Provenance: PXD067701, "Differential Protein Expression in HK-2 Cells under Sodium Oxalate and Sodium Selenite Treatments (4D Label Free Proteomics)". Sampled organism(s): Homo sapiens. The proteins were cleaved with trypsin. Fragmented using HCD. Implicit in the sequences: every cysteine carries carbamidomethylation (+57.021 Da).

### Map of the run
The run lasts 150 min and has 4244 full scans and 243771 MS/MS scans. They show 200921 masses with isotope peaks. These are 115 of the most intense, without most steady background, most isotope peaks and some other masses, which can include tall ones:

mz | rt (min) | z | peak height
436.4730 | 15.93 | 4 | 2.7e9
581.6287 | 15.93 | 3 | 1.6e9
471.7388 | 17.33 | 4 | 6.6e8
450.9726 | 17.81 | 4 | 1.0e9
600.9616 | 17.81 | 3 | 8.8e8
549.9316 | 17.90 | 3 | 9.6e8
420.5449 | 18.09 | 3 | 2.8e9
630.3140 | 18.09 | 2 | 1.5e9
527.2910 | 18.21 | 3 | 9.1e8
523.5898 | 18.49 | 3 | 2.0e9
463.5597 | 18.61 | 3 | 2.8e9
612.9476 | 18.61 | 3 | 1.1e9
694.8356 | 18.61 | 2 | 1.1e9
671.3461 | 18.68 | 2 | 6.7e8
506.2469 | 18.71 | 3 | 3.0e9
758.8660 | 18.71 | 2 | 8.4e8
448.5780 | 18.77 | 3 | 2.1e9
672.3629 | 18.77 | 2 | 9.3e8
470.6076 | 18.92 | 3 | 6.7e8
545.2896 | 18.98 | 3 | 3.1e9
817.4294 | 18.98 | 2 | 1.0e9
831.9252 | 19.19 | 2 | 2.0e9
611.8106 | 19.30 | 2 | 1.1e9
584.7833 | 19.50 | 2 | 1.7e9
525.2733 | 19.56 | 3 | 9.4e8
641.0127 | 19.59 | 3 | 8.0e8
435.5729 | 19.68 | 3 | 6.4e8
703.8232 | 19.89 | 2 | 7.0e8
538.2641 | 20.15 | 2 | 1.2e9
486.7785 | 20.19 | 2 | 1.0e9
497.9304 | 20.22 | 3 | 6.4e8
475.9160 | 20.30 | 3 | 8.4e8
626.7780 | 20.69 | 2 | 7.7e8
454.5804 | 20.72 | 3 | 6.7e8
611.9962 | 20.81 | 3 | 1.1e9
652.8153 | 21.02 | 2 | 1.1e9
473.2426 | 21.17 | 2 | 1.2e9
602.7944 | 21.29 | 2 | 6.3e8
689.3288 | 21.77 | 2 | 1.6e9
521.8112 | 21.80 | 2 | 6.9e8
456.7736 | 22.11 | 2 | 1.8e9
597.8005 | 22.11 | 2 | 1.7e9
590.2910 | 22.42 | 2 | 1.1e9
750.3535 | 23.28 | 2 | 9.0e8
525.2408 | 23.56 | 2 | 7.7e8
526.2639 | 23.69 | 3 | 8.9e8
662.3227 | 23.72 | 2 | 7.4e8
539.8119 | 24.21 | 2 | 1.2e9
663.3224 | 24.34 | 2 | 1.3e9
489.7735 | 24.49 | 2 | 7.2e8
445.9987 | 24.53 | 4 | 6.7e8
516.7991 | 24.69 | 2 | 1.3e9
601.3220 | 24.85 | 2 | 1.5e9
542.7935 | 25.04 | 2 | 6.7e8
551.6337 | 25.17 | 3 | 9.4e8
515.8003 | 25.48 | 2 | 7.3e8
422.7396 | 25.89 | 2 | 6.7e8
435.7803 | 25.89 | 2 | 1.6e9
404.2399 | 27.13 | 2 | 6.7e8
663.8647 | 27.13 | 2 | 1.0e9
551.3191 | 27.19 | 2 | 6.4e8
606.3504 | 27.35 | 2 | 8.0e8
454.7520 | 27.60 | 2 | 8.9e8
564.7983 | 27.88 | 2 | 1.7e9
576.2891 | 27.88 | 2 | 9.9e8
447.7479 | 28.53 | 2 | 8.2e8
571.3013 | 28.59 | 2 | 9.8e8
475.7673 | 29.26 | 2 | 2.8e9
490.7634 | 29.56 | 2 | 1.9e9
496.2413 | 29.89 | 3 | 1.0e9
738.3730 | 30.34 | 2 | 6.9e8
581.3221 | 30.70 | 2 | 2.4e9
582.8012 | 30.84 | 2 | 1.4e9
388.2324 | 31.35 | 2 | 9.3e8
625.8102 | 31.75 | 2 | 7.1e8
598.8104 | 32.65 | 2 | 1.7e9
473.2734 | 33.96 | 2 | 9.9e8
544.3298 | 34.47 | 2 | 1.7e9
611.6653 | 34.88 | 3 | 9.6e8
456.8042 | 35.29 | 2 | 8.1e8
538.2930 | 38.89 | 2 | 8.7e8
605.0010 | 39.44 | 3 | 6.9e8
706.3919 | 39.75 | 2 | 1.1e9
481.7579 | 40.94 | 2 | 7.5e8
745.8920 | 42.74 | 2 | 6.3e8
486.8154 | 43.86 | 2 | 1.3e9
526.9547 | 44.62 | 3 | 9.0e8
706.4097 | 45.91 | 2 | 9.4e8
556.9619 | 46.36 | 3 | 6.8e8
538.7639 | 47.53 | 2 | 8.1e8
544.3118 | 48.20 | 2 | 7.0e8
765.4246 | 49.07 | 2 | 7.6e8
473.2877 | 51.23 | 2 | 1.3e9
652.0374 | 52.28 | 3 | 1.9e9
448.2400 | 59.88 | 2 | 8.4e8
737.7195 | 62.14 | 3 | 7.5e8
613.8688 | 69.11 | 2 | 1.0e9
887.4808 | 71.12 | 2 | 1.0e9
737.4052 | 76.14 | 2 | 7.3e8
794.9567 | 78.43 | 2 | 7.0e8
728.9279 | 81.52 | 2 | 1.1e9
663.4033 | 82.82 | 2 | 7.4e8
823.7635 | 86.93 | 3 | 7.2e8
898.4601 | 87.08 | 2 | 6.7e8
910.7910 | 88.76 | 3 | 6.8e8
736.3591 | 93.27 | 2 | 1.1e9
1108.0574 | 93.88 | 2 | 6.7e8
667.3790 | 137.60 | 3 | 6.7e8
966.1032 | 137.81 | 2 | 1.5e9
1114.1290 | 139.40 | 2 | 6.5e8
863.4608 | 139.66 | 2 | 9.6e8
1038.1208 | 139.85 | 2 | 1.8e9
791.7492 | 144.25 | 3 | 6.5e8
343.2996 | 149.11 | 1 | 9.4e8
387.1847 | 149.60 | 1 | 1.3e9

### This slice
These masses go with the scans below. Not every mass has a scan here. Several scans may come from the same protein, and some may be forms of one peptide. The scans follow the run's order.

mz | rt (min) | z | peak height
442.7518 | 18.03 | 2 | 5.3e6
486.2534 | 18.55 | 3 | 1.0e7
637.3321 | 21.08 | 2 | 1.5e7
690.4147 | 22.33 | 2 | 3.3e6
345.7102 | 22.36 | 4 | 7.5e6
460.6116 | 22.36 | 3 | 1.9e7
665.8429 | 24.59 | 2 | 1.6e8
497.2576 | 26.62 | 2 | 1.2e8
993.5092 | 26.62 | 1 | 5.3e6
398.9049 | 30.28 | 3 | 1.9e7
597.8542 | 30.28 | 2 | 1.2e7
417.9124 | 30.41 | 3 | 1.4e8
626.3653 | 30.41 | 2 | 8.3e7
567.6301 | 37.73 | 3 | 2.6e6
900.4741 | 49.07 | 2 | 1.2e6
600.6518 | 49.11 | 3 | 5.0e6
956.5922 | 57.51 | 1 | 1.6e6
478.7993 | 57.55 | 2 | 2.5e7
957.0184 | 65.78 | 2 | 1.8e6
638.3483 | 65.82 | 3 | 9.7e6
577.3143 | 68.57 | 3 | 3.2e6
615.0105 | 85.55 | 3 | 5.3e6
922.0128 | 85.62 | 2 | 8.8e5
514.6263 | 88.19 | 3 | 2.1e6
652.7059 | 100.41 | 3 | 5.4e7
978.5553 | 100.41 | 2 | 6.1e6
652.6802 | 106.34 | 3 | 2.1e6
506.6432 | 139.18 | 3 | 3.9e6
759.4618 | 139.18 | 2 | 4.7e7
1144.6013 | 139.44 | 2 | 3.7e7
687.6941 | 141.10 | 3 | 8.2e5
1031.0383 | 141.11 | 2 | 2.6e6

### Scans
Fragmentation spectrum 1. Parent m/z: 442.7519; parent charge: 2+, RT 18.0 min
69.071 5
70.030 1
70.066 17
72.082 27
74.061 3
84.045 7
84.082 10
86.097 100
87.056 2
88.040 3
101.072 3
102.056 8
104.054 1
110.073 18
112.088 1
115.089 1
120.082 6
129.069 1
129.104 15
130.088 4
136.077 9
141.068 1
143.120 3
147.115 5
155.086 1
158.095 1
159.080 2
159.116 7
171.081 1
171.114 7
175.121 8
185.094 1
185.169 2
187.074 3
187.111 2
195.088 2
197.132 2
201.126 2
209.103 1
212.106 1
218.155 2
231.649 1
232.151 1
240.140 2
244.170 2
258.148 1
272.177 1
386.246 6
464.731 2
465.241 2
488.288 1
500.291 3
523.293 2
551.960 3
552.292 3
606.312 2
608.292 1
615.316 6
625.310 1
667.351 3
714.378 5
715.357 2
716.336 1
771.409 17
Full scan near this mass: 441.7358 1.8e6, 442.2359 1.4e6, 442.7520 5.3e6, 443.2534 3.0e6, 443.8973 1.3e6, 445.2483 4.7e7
Peak identities:
* 147.115 = y1
* 218.155 = y2
* 386.246 = y4
* 500.291 = y5
* 615.316 = y6
* 714.378 = y7
* 771.409 = y8
* 171.114 = b2
* 667.351 = b7
* 129.104 = y1-H2O
* 130.088 = y1-NH3
* 201.126 = y2-NH3
* 143.120 = a2
* 212.106 = int. NP
* 240.140 = int. PAA
* 70.066 = immonium P
* 72.082 = immonium V
* 84.082 = immonium K-NH3
* 86.097 = immonium L/I
* 87.056 = immonium N
* 88.040 = immonium D
Possible identities:
- IGVDNPAAK (prob. 99%)
Source protein: T-complex protein 1 subunit beta (CCT2, P78371)

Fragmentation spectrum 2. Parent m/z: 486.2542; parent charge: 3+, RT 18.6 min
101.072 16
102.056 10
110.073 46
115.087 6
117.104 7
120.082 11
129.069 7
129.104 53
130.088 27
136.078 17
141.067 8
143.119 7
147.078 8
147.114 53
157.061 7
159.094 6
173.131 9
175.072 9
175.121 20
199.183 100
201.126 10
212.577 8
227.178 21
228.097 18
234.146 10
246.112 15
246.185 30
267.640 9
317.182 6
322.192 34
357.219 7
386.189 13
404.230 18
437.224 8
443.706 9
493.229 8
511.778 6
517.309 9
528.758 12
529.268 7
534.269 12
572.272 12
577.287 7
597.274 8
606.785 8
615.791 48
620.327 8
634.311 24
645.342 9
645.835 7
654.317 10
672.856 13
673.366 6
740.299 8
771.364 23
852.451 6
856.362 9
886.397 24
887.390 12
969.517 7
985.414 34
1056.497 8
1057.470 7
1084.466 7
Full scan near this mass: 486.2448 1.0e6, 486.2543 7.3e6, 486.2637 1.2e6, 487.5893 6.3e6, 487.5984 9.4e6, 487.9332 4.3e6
Peak identities:
* 147.114 = y1
* 246.185 = y2
* 577.287 = y5
* 634.311 = y6
* 771.364 = y7
* 386.189 = y7++
* 886.397 = y8
* 443.706 = y8++
* 1056.497 = y10
* 528.758 = y10++
* 572.272 = y11++
* 615.791 = y12++
* 227.178 = b2
* 129.104 = y1-H2O
* 130.088 = y1-NH3
* 357.219 = y3-H2O
* 606.785 = y12-H2O++
* 597.274 = b12-H2O++
* 199.183 = a2
* 147.078 = int. SS-CO
* 157.061 = int. SS-H2O
* 173.131 = int. LS-CO
* 175.072 = int. SS
* 201.126 = int. LS
* 246.112 = int. SSA
* 102.056 = immonium E
* 110.073 = immonium H
Possible identities:
- LLSSAVDHGSDEVK (prob. 99%)
Source protein: T-complex protein 1 subunit beta (CCT2, P78371)

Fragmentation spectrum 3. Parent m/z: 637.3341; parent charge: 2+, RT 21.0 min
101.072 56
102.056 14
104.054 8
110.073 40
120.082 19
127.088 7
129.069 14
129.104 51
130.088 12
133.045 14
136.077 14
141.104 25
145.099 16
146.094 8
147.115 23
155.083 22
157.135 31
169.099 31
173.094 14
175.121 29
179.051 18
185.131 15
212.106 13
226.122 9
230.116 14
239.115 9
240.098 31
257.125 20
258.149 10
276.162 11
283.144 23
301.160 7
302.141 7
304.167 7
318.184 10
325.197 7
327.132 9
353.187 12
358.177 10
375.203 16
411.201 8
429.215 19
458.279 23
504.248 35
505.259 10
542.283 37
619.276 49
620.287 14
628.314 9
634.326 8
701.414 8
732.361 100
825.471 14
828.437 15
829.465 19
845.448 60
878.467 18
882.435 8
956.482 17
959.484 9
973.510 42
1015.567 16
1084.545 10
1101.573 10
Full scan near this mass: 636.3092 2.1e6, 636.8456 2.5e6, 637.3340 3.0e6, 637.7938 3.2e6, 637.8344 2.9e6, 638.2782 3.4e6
Peak identities:
* 175.121 = y1
* 304.167 = y2
* 375.203 = y3
* 504.248 = y4
* 619.276 = y5
* 732.361 = y6
* 845.448 = y7
* 973.510 = y8
* 1101.573 = y9
* 173.094 = b2
* 429.215 = b4
* 358.177 = y3-NH3
* 956.482 = y8-NH3
* 1084.545 = y9-NH3
* 542.283 = y9-H2O++
* 155.083 = b2-H2O
* 283.144 = b3-H2O
* 411.201 = b4-H2O
* 882.435 = b8-NH3
* 145.099 = a2
* 212.106 = int. TQ-H2O
* 230.116 = int. TQ
* 257.125 = int. QQ
* 101.072 = immonium Q
* 102.056 = immonium E
Possible identities:
- ATQQILDEAER (prob. 99%)
Source protein: T-complex protein 1 subunit beta (CCT2, P78371)

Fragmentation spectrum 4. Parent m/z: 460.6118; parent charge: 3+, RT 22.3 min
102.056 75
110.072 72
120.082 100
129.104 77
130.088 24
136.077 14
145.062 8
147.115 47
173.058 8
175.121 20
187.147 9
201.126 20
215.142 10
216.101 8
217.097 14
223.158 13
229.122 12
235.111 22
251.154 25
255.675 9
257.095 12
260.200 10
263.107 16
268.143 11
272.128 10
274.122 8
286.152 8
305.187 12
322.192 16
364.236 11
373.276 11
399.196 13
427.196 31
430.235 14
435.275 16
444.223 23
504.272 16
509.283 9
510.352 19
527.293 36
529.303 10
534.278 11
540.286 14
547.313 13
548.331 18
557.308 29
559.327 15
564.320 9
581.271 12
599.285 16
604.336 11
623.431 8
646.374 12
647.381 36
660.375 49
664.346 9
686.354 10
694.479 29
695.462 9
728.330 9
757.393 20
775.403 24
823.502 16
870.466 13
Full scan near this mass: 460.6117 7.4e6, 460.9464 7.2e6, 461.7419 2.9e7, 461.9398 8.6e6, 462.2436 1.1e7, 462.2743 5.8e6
Peak identities:
* 147.115 = y1
* 260.200 = y2
* 187.147 = y3++
* 510.352 = y4
* 255.675 = y4++
* 623.431 = y5
* 694.479 = y6
* 823.502 = y7
* 444.223 = b5
* 557.308 = b6
* 686.354 = b7
* 757.393 = b8
* 870.466 = b9
* 504.272 = b10++
* 129.104 = y1-H2O
* 130.088 = y1-NH3
* 427.196 = b5-NH3
* 540.286 = b6-NH3
* 322.192 = int. AIH
* 364.236 = int. IHI
* 435.275 = int. AIHI
* 102.056 = immonium E
* 110.072 = immonium H
Possible identities:
- KGSGNLEAIHIIK (prob. 99%)
Source protein: T-complex protein 1 subunit beta (CCT2, P78371)

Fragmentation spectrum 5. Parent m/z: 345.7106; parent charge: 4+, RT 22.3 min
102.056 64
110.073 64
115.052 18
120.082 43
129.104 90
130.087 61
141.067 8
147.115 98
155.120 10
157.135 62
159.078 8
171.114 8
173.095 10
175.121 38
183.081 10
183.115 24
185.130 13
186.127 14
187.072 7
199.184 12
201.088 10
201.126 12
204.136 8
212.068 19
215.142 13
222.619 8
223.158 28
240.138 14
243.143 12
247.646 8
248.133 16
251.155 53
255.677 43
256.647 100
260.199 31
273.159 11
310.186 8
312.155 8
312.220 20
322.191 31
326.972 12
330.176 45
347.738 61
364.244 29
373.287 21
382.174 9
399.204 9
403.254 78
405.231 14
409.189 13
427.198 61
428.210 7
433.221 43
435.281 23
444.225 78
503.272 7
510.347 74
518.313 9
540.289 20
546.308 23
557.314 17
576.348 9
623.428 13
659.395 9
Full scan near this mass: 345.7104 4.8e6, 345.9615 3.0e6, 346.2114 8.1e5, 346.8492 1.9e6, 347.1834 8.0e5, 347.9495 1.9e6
Same neutral mass as scan 4, in a different charge state and at about the same time. Shared peaks include that scan's b5, b6, y1, y2, y4, y4++ and y5.
Peak identities:
* 147.115 = y1
* 260.199 = y2
* 373.287 = y3
* 510.347 = y4
* 255.677 = y4++
* 623.428 = y5
* 312.220 = y5++
* 347.738 = y6++
* 186.127 = b2
* 273.159 = b3
* 444.225 = b5
* 222.619 = b5++
* 557.314 = b6
* 129.104 = y1-H2O
* 130.087 = y1-NH3
* 403.254 = y7-H2O++
* 427.198 = b5-NH3
* 540.289 = b6-NH3
* 157.135 = int. AI-CO
* 173.095 = int. EA-CO
* 183.081 = int. EA-H2O
* 185.130 = int. AI
* 201.088 = int. EA
* 223.158 = int. IH-CO
* 251.155 = int. IH
* 322.191 = int. AIH
* 102.056 = immonium E
* 110.073 = immonium H
Possible identities:
- KGSGNLEAIHIIK (prob. 99%)
Source protein: T-complex protein 1 subunit beta (CCT2, P78371)

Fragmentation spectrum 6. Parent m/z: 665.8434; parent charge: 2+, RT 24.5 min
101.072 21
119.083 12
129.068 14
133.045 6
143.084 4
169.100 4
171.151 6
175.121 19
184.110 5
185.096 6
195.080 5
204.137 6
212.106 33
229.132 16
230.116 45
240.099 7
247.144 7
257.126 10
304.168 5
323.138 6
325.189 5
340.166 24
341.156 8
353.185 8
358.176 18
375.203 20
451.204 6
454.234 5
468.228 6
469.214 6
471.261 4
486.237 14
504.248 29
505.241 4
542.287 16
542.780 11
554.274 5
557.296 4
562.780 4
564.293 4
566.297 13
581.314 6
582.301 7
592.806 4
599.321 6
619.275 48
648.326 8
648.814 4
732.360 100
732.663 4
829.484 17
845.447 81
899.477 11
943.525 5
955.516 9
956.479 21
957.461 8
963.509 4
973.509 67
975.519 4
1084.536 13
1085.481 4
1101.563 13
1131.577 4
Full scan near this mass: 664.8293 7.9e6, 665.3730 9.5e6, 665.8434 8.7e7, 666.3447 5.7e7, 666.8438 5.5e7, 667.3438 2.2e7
Compared with scan 3, the neutral mass is about 57.02 Da heavier. Recurring here: scan 3's y2, y3, y4, y5, y6, y7, y8 and y9. Shifted by that mass: scan 3's b2 to 230.116 (b3 here), b4 to 486.237 (b5 here).
Peak identities:
* 175.121 = y1
* 304.168 = y2
* 375.203 = y3
* 504.248 = y4
* 619.275 = y5
* 732.360 = y6
* 845.447 = y7
* 973.509 = y8
* 1101.563 = y9
* 129.068 = b2
* 230.116 = b3
* 358.176 = b4
* 486.237 = b5
* 599.321 = b6
* 956.479 = b9
* 1084.536 = y9-NH3
* 542.287 = y9-H2O++
* 542.780 = y9-NH3++
* 592.806 = y10-H2O++
* 212.106 = b3-H2O
* 340.166 = b4-H2O
* 468.228 = b5-H2O
* 469.214 = b5-NH3
* 581.314 = b6-H2O
* 582.301 = b6-NH3
* 101.072 = a2
* 229.132 = int. QQ-CO
* 257.126 = int. QQ
* 471.261 = int. TQQI
Possible identities:
- GATQQILDEAER (prob. 99%)
Source protein: T-complex protein 1 subunit beta (CCT2, P78371)

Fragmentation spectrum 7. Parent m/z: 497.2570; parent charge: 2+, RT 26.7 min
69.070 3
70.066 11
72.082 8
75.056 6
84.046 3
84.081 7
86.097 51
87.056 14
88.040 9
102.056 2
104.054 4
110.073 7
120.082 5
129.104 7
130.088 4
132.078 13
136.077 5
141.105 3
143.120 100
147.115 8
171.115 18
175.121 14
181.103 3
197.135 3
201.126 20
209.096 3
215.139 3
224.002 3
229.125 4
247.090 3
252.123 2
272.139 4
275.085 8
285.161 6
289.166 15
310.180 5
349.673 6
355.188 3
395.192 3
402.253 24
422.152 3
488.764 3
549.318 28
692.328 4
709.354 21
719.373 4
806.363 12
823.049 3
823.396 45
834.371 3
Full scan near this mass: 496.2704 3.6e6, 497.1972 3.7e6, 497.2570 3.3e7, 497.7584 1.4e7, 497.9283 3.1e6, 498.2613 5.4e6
Peak identities:
* 175.121 = y1
* 289.166 = y2
* 402.253 = y3
* 549.318 = y4
* 709.354 = y5
* 823.396 = y6
* 171.115 = b2
* 285.161 = b3
* 272.139 = y2-NH3
* 692.328 = y5-NH3
* 806.363 = y6-NH3
* 143.120 = a2
* 247.090 = int. NC-CO
* 275.085 = int. NC
* 422.152 = int. NCF
* 86.097 = immonium L/I
* 87.056 = immonium N
* 120.082 = immonium F
Possible identities:
- GINCFINR (prob. 99%)
Source protein: T-complex protein 1 subunit beta (CCT2, P78371)

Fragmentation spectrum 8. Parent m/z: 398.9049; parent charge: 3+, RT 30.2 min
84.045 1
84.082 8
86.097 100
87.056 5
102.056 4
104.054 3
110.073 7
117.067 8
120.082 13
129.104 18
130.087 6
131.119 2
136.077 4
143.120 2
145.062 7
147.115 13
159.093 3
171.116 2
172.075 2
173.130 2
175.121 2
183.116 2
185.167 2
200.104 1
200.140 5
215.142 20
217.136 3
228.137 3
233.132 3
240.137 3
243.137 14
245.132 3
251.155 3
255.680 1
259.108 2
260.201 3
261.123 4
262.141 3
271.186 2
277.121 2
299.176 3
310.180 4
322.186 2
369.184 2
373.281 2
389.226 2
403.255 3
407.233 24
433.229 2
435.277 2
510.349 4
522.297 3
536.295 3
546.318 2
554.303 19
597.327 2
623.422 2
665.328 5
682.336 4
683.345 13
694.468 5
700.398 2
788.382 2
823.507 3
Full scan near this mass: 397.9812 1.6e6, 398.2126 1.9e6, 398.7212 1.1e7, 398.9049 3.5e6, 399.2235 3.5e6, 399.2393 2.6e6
Relative to scan 5, this peptide measures about 185.12 Da lighter. Recurring here: that scan's y1, y2, y3, y4, y4++ and y5. Shifted by that mass: scan 5's b5 to 259.108 (b3 here).
Peak identities:
* 147.115 = y1
* 260.201 = y2
* 373.281 = y3
* 510.349 = y4
* 255.680 = y4++
* 623.422 = y5
* 694.468 = y6
* 823.507 = y7
* 145.062 = b2
* 259.108 = b3
* 129.104 = y1-H2O
* 130.087 = y1-NH3
* 403.255 = y7-H2O++
* 117.067 = a2
* 172.075 = int. GN
* 200.140 = int. NL-CO
* 215.142 = int. LE-CO
* 228.137 = int. NL
* 243.137 = int. LE
* 251.155 = int. IH
* 435.277 = int. AIHI
* 84.045 = immonium E-H2O
* 84.082 = immonium K-NH3
* 86.097 = immonium L/I
* 87.056 = immonium N
* 102.056 = immonium E
* 110.073 = immonium H
Possible identities:
- SGNLEAIHIIK (prob. 99%)
Source protein: T-complex protein 1 subunit beta (CCT2, P78371)

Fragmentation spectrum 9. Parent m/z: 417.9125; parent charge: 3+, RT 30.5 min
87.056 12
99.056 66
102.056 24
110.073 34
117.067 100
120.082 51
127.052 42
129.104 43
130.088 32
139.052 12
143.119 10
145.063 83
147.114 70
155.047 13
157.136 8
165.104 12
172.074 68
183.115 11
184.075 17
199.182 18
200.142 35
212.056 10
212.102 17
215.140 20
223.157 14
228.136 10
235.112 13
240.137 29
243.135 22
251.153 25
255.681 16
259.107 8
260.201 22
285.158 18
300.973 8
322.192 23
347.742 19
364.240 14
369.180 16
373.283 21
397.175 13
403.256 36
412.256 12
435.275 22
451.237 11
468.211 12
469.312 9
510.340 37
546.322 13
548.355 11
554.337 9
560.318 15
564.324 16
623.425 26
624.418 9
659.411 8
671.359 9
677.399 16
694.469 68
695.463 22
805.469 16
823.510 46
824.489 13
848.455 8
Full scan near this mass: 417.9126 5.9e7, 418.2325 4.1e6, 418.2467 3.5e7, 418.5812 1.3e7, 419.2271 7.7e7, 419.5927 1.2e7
Relative to scan 8, this peptide measures about 57.02 Da heavier. The peaks in common include scan 8's y1, y2, y3, y4, y4++, y5, y6 and y7.
Peak identities:
* 147.114 = y1
* 260.201 = y2
* 373.283 = y3
* 510.340 = y4
* 255.681 = y4++
* 623.425 = y5
* 694.469 = y6
* 347.742 = y6++
* 823.510 = y7
* 412.256 = y7++
* 554.337 = y10++
* 145.063 = b2
* 129.104 = y1-H2O
* 130.088 = y1-NH3
* 403.256 = y7-H2O++
* 127.052 = b2-H2O
* 184.075 = b3-H2O
* 117.067 = a2
* 172.074 = int. GN
* 200.142 = int. NL-CO
* 215.140 = int. LE-CO
* 223.157 = int. IH-CO
* 228.136 = int. NL
* 243.135 = int. LE
* 251.153 = int. IH
* 259.107 = int. SGN
* 285.158 = int. GNL
* 322.192 = int. AIH
* 364.240 = int. IHI
* 435.275 = int. AIHI
* 451.237 = int. EAIH
* 87.056 = immonium N
* 102.056 = immonium E
* 110.073 = immonium H
Possible identities:
- GSGNLEAIHIIK (prob. 99%)
Source protein: T-complex protein 1 subunit beta (CCT2, P78371)

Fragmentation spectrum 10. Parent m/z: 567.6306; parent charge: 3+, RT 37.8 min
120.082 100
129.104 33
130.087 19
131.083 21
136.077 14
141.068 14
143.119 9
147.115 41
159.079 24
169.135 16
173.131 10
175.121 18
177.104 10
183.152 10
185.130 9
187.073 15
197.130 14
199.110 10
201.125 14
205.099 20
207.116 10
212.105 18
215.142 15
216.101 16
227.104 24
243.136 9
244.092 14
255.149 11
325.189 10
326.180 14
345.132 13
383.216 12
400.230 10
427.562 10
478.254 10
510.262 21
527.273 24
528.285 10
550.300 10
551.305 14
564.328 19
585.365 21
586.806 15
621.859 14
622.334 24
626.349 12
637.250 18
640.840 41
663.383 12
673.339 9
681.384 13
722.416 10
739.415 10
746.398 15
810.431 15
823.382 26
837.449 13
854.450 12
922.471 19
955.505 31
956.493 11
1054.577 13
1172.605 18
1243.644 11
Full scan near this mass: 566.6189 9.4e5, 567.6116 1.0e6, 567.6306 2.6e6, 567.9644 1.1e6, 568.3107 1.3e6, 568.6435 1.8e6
Peak identities:
* 147.115 = y1
* 585.365 = y5
* 722.416 = y6
* 837.449 = y7
* 1172.605 = y10
* 586.806 = y10++
* 1243.644 = y11
* 622.334 = y11++
* 159.079 = b2
* 216.101 = b3
* 129.104 = y1-H2O
* 130.087 = y1-NH3
* 141.068 = b2-H2O
* 131.083 = a2
* 120.082 = immonium F
Possible identities:
- TGGEIASTFDHPELVK (prob. 99%)
Source protein: T-complex protein 1 subunit beta (CCT2, P78371)

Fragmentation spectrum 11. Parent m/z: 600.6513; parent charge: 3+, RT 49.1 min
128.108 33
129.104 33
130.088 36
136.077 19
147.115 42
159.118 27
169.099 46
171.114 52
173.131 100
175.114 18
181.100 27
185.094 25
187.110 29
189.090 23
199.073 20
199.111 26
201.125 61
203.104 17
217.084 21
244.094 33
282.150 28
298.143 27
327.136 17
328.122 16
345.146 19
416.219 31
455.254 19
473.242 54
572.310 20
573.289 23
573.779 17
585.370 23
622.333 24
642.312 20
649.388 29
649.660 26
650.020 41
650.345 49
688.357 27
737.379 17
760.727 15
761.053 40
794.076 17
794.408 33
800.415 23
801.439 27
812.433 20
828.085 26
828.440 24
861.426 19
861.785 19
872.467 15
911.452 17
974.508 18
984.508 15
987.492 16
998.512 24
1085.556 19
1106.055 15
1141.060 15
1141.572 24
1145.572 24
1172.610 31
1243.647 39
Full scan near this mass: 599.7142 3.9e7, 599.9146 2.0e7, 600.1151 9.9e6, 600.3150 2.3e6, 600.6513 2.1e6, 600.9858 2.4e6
Relative to scan 10, the neutral mass is about 99.06 Da heavier. The peaks in common include that scan's y1, y5, y10, y11 and y11++.
Peak identities:
* 147.115 = y1
* 585.370 = y5
* 1172.610 = y10
* 1243.647 = y11
* 622.333 = y11++
* 800.415 = y15++
* 201.125 = b2
* 129.104 = y1-H2O
* 130.088 = y1-NH3
* 173.131 = a2
* 244.094 = int. GGE
* 345.146 = int. TGGE
Possible identities:
- VTGGEIASTFDHPELVK (prob. 90%)
Source protein: T-complex protein 1 subunit beta (CCT2, P78371)

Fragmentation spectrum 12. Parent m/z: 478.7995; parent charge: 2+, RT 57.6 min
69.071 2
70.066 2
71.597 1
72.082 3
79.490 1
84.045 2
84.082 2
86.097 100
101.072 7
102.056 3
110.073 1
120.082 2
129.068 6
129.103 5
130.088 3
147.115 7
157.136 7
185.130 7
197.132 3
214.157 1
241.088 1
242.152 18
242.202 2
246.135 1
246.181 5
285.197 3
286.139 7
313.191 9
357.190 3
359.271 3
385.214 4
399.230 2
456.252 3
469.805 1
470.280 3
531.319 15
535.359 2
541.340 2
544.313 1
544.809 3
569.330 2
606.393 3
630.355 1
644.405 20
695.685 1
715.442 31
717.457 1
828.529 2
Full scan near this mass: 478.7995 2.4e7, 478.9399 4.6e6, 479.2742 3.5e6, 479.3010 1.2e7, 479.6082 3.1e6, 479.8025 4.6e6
Peak identities:
* 147.115 = y1
* 246.181 = y2
* 359.271 = y3
* 531.319 = y5
* 644.405 = y6
* 715.442 = y7
* 828.529 = y8
* 129.068 = b2
* 242.152 = b3
* 313.191 = b4
* 129.103 = y1-H2O
* 130.088 = y1-NH3
* 101.072 = a2
* 214.157 = a3
* 285.197 = a4
* 470.280 = precursor-NH3++
* 157.136 = int. AI-CO
* 185.130 = int. AI
* 385.214 = int. GDLV
* 399.230 = int. IGDL
* 72.082 = immonium V
* 84.082 = immonium K-NH3
* 86.097 = immonium L/I
Possible identities:
- GAIAIGDLVK (prob. 99%)
Source protein: T-complex protein 1 subunit beta (CCT2, P78371)

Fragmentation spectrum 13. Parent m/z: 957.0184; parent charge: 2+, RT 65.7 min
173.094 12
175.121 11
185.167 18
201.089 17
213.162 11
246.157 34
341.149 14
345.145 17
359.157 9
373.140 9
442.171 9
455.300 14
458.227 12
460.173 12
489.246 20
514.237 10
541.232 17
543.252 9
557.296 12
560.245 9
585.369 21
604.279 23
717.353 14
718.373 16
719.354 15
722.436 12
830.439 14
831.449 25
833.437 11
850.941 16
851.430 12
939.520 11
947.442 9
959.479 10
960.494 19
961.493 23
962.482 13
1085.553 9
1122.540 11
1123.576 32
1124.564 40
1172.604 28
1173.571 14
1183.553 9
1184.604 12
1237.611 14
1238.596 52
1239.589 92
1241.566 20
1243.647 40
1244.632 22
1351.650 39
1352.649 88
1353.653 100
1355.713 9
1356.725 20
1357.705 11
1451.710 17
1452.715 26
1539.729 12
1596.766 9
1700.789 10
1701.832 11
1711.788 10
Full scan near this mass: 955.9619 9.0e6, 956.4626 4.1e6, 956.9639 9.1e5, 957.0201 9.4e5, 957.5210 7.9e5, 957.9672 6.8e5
Compared with scan 11, the neutral mass is about 113.09 Da heavier. Shared peaks include that scan's y5, y10 and y11.
Peak identities:
* 585.369 = y5
* 722.436 = y6
* 1085.553 = y9
* 1172.604 = y10
* 1243.647 = y11
* 1356.725 = y12
* 850.941 = y16++
* 213.162 = b2
* 557.296 = b6
* 1173.571 = b12-H2O
* 185.167 = a2
Possible identities:
- LVTGGEIASTFDHPELVK (prob. 90%)
Source protein: T-complex protein 1 subunit beta (CCT2, P78371)

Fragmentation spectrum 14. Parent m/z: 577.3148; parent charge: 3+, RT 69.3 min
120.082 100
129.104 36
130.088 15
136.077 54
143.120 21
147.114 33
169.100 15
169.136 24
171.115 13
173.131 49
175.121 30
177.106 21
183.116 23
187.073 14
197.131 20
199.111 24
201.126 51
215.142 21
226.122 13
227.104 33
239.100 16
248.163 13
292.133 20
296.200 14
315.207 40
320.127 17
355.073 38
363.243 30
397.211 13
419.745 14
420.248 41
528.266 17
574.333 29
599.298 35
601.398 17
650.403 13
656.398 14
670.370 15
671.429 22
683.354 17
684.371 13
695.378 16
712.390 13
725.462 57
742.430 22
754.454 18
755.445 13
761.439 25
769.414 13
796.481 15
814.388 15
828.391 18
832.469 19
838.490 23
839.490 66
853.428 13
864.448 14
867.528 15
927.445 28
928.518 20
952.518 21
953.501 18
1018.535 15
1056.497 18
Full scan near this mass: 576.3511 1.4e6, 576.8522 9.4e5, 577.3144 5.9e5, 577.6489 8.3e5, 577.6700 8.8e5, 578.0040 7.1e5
Peak identities:
* 175.121 = y1
* 601.398 = y5
* 761.439 = y6
* 832.469 = y7
* 1018.535 = y9
* 528.266 = b5
* 599.298 = b6
* 712.390 = b7
* 769.414 = b8
* 120.082 = immonium F
Possible identities:
- HFSGVALGEACTIVLR (prob. 80%)
Source protein: T-complex protein 1 subunit beta (CCT2, P78371), if the peptide is right

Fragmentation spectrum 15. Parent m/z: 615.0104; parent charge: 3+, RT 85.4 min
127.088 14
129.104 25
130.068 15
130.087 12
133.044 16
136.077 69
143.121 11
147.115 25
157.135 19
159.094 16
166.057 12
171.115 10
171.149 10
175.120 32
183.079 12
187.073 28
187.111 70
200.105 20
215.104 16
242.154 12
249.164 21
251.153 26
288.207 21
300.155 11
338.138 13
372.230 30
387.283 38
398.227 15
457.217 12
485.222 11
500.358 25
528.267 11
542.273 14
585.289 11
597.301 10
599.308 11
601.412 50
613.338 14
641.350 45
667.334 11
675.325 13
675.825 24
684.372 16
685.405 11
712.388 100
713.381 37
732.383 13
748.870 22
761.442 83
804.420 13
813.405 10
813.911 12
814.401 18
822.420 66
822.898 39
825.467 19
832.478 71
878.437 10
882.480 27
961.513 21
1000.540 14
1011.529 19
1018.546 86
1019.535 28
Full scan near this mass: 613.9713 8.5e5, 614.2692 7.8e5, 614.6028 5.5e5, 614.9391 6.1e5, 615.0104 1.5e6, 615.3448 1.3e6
Peak identities:
* 175.120 = y1
* 288.207 = y2
* 500.358 = y4
* 601.412 = y5
* 761.442 = y6
* 832.478 = y7
* 961.513 = y8
* 1018.546 = y9
* 251.153 = b2
* 398.227 = b3
* 542.273 = b5
* 641.350 = b6
* 712.388 = b7
* 825.467 = b8
* 882.480 = b9
* 1011.529 = b10
* 1000.540 = y9-H2O
* 143.121 = int. VA-CO
* 171.115 = int. VA
* 187.073 = int. GE
* 242.154 = int. ALG
* 133.044 = immonium C(cam)
Possible identities:
- IHFSGVALGEACTIVLR (prob. 99%)
Source protein: T-complex protein 1 subunit beta (CCT2, P78371)

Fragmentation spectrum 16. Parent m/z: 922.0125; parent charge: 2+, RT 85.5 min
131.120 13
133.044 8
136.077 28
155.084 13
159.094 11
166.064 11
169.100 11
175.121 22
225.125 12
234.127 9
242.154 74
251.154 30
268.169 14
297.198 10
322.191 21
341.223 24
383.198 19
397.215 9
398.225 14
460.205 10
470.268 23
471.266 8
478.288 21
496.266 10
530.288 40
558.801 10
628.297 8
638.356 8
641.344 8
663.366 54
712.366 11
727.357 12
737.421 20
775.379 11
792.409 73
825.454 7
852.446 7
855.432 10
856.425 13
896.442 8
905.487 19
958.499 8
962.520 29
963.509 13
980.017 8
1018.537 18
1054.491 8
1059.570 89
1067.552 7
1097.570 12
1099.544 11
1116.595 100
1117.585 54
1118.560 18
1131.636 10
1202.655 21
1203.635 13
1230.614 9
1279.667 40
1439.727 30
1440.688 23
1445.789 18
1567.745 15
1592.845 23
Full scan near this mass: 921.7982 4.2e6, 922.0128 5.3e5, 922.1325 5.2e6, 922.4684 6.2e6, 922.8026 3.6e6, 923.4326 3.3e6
Same neutral mass as scan 15, at another charge and at about the same time. The peaks in common include scan 15's b2, b3, b6, b8, y1 and y9.
Peak identities:
* 175.121 = y1
* 1018.537 = y9
* 1131.636 = y10
* 1202.655 = y11
* 1445.789 = y14
* 1592.845 = y15
* 251.154 = b2
* 398.225 = b3
* 641.344 = b6
* 712.366 = b7
* 825.454 = b8
* 133.044 = immonium C(cam)
Possible identities:
- IHFSGVALGEACTIVLR (prob. 80%)
Source protein: T-complex protein 1 subunit beta (CCT2, P78371), if the peptide is right

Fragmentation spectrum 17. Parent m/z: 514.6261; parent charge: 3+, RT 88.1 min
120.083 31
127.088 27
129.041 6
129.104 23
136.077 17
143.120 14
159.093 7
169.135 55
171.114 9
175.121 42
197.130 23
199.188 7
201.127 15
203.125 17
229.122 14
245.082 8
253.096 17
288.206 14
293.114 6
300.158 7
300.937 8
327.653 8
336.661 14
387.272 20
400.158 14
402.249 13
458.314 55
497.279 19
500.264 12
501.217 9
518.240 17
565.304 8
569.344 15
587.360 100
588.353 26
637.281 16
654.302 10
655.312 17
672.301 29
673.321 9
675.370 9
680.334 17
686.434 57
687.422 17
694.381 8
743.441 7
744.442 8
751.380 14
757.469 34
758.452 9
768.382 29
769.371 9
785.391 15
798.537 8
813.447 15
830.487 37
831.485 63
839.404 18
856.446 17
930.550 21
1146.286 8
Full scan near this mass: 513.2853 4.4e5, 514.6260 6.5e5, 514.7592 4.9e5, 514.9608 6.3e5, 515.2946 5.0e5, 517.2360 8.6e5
Peak identities:
* 175.121 = y1
* 288.206 = y2
* 387.272 = y3
* 458.314 = y4
* 587.360 = y5
* 686.434 = y6
* 757.469 = y7
* 253.096 = b2
* 400.158 = b3
* 501.217 = b4
* 672.301 = b5
* 336.661 = b5++
* 785.391 = b6
* 856.446 = b7
* 569.344 = y5-H2O
* 654.302 = b5-H2O
* 327.653 = b5-H2O++
* 768.382 = b6-NH3
* 839.404 = b7-NH3
* 675.370 = b12-H2O++
* 143.120 = int. AV-CO
* 171.114 = int. AV
* 201.127 = int. VE-CO
* 229.122 = int. VE
* 300.158 = int. AVE
* 120.083 = immonium F
Possible identities:
- DHFTK[Carbamyl]LAVEAVLR (prob. 90%)
Source protein: T-complex protein 1 subunit beta (CCT2, P78371)

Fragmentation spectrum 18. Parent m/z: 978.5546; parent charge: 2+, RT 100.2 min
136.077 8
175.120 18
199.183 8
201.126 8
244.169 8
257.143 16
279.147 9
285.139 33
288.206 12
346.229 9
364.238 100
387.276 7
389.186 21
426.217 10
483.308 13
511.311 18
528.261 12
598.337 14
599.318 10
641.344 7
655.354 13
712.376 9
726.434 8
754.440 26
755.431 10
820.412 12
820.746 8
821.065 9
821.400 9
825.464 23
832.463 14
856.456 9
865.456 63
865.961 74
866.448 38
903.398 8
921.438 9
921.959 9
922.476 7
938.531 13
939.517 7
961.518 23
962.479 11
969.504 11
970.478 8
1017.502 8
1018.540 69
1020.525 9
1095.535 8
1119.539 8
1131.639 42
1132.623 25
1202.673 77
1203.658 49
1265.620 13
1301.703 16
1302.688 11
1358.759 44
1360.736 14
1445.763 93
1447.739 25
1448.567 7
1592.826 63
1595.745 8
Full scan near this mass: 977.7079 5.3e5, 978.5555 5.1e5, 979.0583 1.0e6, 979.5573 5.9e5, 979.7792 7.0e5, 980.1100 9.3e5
Compared with scan 15, the neutral mass is about 113.09 Da heavier. Recurring here: that scan's y1, y2, y7, y8 and y9. Shifted by that mass: scan 15's b2 to 364.238 (b3 here), b3 to 511.311 (b4 here), b5 to 655.354 (b6 here), b7 to 825.464 (b8 here), b8 to 938.531 (b9 here).
Peak identities:
* 175.120 = y1
* 288.206 = y2
* 387.276 = y3
* 832.463 = y7
* 961.518 = y8
* 1018.540 = y9
* 1131.639 = y10
* 1202.673 = y11
* 1301.703 = y12
* 1358.759 = y13
* 1445.763 = y14
* 1592.826 = y15
* 865.456 = y16++
* 364.238 = b3
* 511.311 = b4
* 598.337 = b5
* 655.354 = b6
* 825.464 = b8
* 938.531 = b9
* 856.456 = y16-H2O++
* 346.229 = b3-H2O
* 199.183 = a2
* 483.308 = a4
* 865.961 = y16++ 13C
Possible identities:
- LIHFSGVALGEACTIVLR (prob. 99%)
Source protein: T-complex protein 1 subunit beta (CCT2, P78371)

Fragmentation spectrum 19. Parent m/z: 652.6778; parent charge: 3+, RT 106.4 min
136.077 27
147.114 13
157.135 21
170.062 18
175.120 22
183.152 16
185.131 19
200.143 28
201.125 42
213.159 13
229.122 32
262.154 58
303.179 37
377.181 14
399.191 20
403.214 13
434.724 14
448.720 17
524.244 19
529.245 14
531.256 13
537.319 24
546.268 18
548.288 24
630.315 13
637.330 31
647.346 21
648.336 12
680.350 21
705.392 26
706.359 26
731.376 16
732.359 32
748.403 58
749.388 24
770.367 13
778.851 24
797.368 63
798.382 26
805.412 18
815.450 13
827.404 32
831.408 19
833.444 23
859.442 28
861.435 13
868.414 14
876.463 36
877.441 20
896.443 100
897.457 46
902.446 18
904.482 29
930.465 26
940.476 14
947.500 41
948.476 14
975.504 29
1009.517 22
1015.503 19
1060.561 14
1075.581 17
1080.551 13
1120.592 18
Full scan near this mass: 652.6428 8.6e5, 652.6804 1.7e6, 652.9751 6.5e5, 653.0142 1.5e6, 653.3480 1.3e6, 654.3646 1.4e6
Peak identities:
* 175.120 = y1
* 262.154 = y2
* 377.181 = y3
* 548.288 = y4
* 647.346 = y5
* 748.403 = y6
* 876.463 = y7
* 947.500 = y8
* 1060.561 = y9
* 201.125 = b2
* 524.244 = b5
* 637.330 = b6
* 797.368 = b7
* 399.191 = b7++
* 896.443 = b8
* 448.720 = b8++
* 1009.517 = b9
* 1080.551 = b10
* 531.256 = y4-NH3
* 630.315 = y5-NH3
* 731.376 = y6-NH3
* 859.442 = y7-NH3
* 930.465 = y8-NH3
* 157.135 = int. AL-CO
* 185.131 = int. AL
* 213.159 = int. VL
Possible identities:
- SLHDALCVLAQTVK[Carbamyl]DSR (prob. 90%)
Source protein: T-complex protein 1 subunit beta (CCT2, P78371)

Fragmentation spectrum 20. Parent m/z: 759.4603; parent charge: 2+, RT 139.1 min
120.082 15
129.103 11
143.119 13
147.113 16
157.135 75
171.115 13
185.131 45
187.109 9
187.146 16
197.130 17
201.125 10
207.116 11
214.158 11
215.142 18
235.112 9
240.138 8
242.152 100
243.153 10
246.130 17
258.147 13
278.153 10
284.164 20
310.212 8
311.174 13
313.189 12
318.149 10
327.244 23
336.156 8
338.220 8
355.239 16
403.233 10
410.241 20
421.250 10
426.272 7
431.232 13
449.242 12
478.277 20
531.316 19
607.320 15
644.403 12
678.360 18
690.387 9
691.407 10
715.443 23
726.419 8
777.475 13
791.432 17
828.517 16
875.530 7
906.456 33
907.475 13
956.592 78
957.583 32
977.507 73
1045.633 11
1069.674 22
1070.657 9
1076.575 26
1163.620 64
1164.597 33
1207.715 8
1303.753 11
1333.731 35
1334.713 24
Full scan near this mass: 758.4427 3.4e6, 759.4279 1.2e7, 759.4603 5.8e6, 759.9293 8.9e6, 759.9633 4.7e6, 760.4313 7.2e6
Compared with scan 12, the neutral mass is about 561.32 Da heavier. Shared peaks include scan 12's y1, y5, y6, y7 and y8. Moved by the same mass: that scan's b2 to 690.387 (b7 here).
Peak identities:
* 147.113 = y1
* 531.316 = y5
* 644.403 = y6
* 715.443 = y7
* 828.517 = y8
* 956.592 = y10
* 1069.674 = y11
* 1303.753 = y13
* 215.142 = b2
* 449.242 = b4
* 690.387 = b7
* 129.103 = y1-H2O
* 197.130 = b2-H2O
* 284.164 = b3-H2O
* 431.232 = b4-H2O
* 187.146 = a2
* 421.250 = a4
* 242.152 = int. IGA
* 313.189 = int. GAIA
* 318.149 = int. TSF-H2O
* 336.156 = int. TSF
* 355.239 = int. IGAI
* 120.082 = immonium F
Possible identities:
- LTSFIGAIAIGDLVK (prob. 99%)
Source protein: T-complex protein 1 subunit beta (CCT2, P78371)

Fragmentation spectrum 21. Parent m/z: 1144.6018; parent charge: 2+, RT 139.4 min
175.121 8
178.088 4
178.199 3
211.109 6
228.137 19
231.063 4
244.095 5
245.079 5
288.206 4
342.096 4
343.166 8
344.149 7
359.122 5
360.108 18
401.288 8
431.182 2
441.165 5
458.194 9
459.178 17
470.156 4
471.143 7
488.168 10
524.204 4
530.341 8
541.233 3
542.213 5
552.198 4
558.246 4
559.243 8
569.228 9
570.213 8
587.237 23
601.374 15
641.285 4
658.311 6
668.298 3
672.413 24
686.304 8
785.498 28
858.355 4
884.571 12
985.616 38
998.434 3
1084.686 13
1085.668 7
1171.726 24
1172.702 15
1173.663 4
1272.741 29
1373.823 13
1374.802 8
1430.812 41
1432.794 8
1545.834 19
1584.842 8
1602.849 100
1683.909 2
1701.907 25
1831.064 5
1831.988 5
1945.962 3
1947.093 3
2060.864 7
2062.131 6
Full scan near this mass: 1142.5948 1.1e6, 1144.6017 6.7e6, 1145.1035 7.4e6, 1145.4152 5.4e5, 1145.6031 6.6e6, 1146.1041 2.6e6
Peak identities:
* 175.121 = y1
* 288.206 = y2
* 401.288 = y3
* 530.341 = y4
* 601.374 = y5
* 672.413 = y6
* 785.498 = y7
* 884.571 = y8
* 985.616 = y9
* 1084.686 = y10
* 1171.726 = y11
* 1373.823 = y13
* 228.137 = b2
* 343.166 = b3
* 458.194 = b4
* 587.237 = b5
* 686.304 = b6
* 858.355 = b8
* 211.109 = b2-NH3
* 441.165 = b4-NH3
* 569.228 = b5-H2O
* 570.213 = b5-NH3
* 668.298 = b6-H2O
* 559.243 = a5
* 658.311 = a6
* 231.063 = int. DD
* 244.095 = int. QD
* 245.079 = int. DE
* 342.096 = int. DDE-H2O
* 344.149 = int. DEV
* 359.122 = int. QDD
* 360.108 = int. DDE
* 459.178 = int. DDEV
* 488.168 = int. QDDE
Possible identities:
- VQDDEVGDGTTSVTVLAAELLR (prob. 99%)
Source protein: T-complex protein 1 subunit beta (CCT2, P78371)

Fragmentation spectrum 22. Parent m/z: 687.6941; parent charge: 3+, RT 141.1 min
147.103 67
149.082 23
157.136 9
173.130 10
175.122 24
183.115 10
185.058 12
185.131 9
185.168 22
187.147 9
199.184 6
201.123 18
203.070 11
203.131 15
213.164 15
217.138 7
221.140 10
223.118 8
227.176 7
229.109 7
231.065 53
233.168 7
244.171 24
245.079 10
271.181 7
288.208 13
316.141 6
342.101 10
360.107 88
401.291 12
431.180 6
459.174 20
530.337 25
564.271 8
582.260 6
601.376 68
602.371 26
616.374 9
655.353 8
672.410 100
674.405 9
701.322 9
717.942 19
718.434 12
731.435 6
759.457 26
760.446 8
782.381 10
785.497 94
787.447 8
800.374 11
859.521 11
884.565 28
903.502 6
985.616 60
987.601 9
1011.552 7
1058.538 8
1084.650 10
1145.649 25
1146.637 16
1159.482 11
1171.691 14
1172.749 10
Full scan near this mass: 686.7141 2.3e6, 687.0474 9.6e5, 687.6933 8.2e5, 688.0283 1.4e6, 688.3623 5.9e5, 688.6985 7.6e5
Relative to scan 21, the neutral mass is about 227.13 Da lighter. The peaks in common include that scan's y2, y3, y4, y5, y6, y7, y8 and y9. Moved by the same mass: scan 21's b4 to 231.065 (b2 here), b5 to 360.107 (b3 here), b6 to 459.174 (b4 here).
Peak identities:
* 175.122 = y1
* 288.208 = y2
* 401.291 = y3
* 530.337 = y4
* 601.376 = y5
* 672.410 = y6
* 785.497 = y7
* 884.565 = y8
* 985.616 = y9
* 231.065 = b2
* 360.107 = b3
* 459.174 = b4
* 271.181 = y2-NH3
* 342.101 = b3-H2O
* 1159.482 = b12-H2O
* 203.070 = a2
* 431.180 = a4
* 157.136 = int. LA-CO
* 185.131 = int. LA
* 185.168 = int. VL-CO
* 213.164 = int. VL
* 245.079 = int. DE
Possible identities:
- DDEVGDGTTSVTVLAAELLR (prob. 99%)
Source protein: T-complex protein 1 subunit beta (CCT2, P78371)

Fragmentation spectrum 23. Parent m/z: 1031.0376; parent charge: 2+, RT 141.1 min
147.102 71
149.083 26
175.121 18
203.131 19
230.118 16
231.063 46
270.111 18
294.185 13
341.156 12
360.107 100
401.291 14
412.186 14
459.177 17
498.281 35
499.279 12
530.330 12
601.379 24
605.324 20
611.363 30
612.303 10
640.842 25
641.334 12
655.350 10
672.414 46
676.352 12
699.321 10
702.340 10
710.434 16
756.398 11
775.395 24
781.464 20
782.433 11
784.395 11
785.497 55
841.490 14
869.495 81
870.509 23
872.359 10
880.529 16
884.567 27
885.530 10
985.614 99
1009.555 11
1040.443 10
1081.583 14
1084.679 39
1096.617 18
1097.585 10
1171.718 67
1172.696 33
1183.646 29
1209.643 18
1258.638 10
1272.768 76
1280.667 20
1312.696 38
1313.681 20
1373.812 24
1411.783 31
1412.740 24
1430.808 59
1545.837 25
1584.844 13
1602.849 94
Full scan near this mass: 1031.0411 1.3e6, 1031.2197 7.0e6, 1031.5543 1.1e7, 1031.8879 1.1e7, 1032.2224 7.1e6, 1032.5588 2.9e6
The same neutral mass as scan 22, at another charge and at about the same time. Shared peaks include scan 22's y1, y3, y4, y5, y6, y7, y8 and y9.
Peak identities:
* 175.121 = y1
* 401.291 = y3
* 530.330 = y4
* 601.379 = y5
* 672.414 = y6
* 785.497 = y7
* 884.567 = y8
* 985.614 = y9
* 1084.679 = y10
* 1171.718 = y11
* 1272.768 = y12
* 1373.812 = y13
* 231.063 = b2
* 360.107 = b3
* 459.177 = b4
Possible identities:
- DDEVGDGTTSVTVLAAELLR (prob. 99%)
Source protein: T-complex protein 1 subunit beta (CCT2, P78371)

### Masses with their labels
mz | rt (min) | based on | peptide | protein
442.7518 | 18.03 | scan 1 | IGVDNPAAK | CCT2
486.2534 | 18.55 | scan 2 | LLSSAVDHGSDEVK | CCT2
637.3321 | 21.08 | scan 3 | ATQQILDEAER | CCT2
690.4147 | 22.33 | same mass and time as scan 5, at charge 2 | KGSGNLEAIHIIK | CCT2
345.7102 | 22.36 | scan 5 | KGSGNLEAIHIIK | CCT2
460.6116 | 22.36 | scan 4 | KGSGNLEAIHIIK | CCT2
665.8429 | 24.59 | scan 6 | GATQQILDEAER | CCT2
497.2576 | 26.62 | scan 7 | GINCFINR | CCT2
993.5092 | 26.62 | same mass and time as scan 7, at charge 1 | GINCFINR | CCT2
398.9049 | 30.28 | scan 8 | SGNLEAIHIIK | CCT2
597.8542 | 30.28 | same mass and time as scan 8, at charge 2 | SGNLEAIHIIK | CCT2
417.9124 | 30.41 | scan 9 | GSGNLEAIHIIK | CCT2
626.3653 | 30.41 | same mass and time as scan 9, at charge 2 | GSGNLEAIHIIK | CCT2
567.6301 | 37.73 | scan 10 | TGGEIASTFDHPELVK | CCT2
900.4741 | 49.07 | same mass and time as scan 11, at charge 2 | VTGGEIASTFDHPELVK | CCT2
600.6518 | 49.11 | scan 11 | VTGGEIASTFDHPELVK | CCT2
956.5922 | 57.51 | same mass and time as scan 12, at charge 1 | GAIAIGDLVK | CCT2
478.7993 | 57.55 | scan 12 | GAIAIGDLVK | CCT2
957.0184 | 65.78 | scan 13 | LVTGGEIASTFDHPELVK | CCT2
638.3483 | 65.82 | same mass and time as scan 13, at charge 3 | LVTGGEIASTFDHPELVK | CCT2
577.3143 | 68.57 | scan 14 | HFSGVALGEACTIVLR (uncertain) | CCT2, if the peptide is right
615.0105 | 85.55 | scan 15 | IHFSGVALGEACTIVLR | CCT2
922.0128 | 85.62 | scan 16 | IHFSGVALGEACTIVLR (uncertain) | CCT2, if the peptide is right
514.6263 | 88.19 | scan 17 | DHFTK[Carbamyl]LAVEAVLR | CCT2
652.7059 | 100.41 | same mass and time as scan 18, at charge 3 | LIHFSGVALGEACTIVLR | CCT2
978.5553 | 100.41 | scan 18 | LIHFSGVALGEACTIVLR | CCT2
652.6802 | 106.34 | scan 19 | SLHDALCVLAQTVK[Carbamyl]DSR | CCT2
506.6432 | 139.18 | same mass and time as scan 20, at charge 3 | LTSFIGAIAIGDLVK | CCT2
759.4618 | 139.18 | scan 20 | LTSFIGAIAIGDLVK | CCT2
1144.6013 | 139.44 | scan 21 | VQDDEVGDGTTSVTVLAAELLR | CCT2
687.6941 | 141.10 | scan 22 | DDEVGDGTTSVTVLAAELLR | CCT2
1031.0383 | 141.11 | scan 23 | DDEVGDGTTSVTVLAAELLR | CCT2

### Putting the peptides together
- Scans 1, 2, 3, 4, 5, 6, 7, 8, 9, 10, 11, 12, 13, 15, 17, 18, 19, 20, 21, 22 and 23: 19 peptides of T-complex protein 1 subunit beta (CCT2, P78371). These scans cover residues 26-40, 74-82, 90-111, 141-154, 177-189, 191-203, 286-293, 325-342 and 359-405 of its 535 residues. Scans 14 and 16 may belong here too.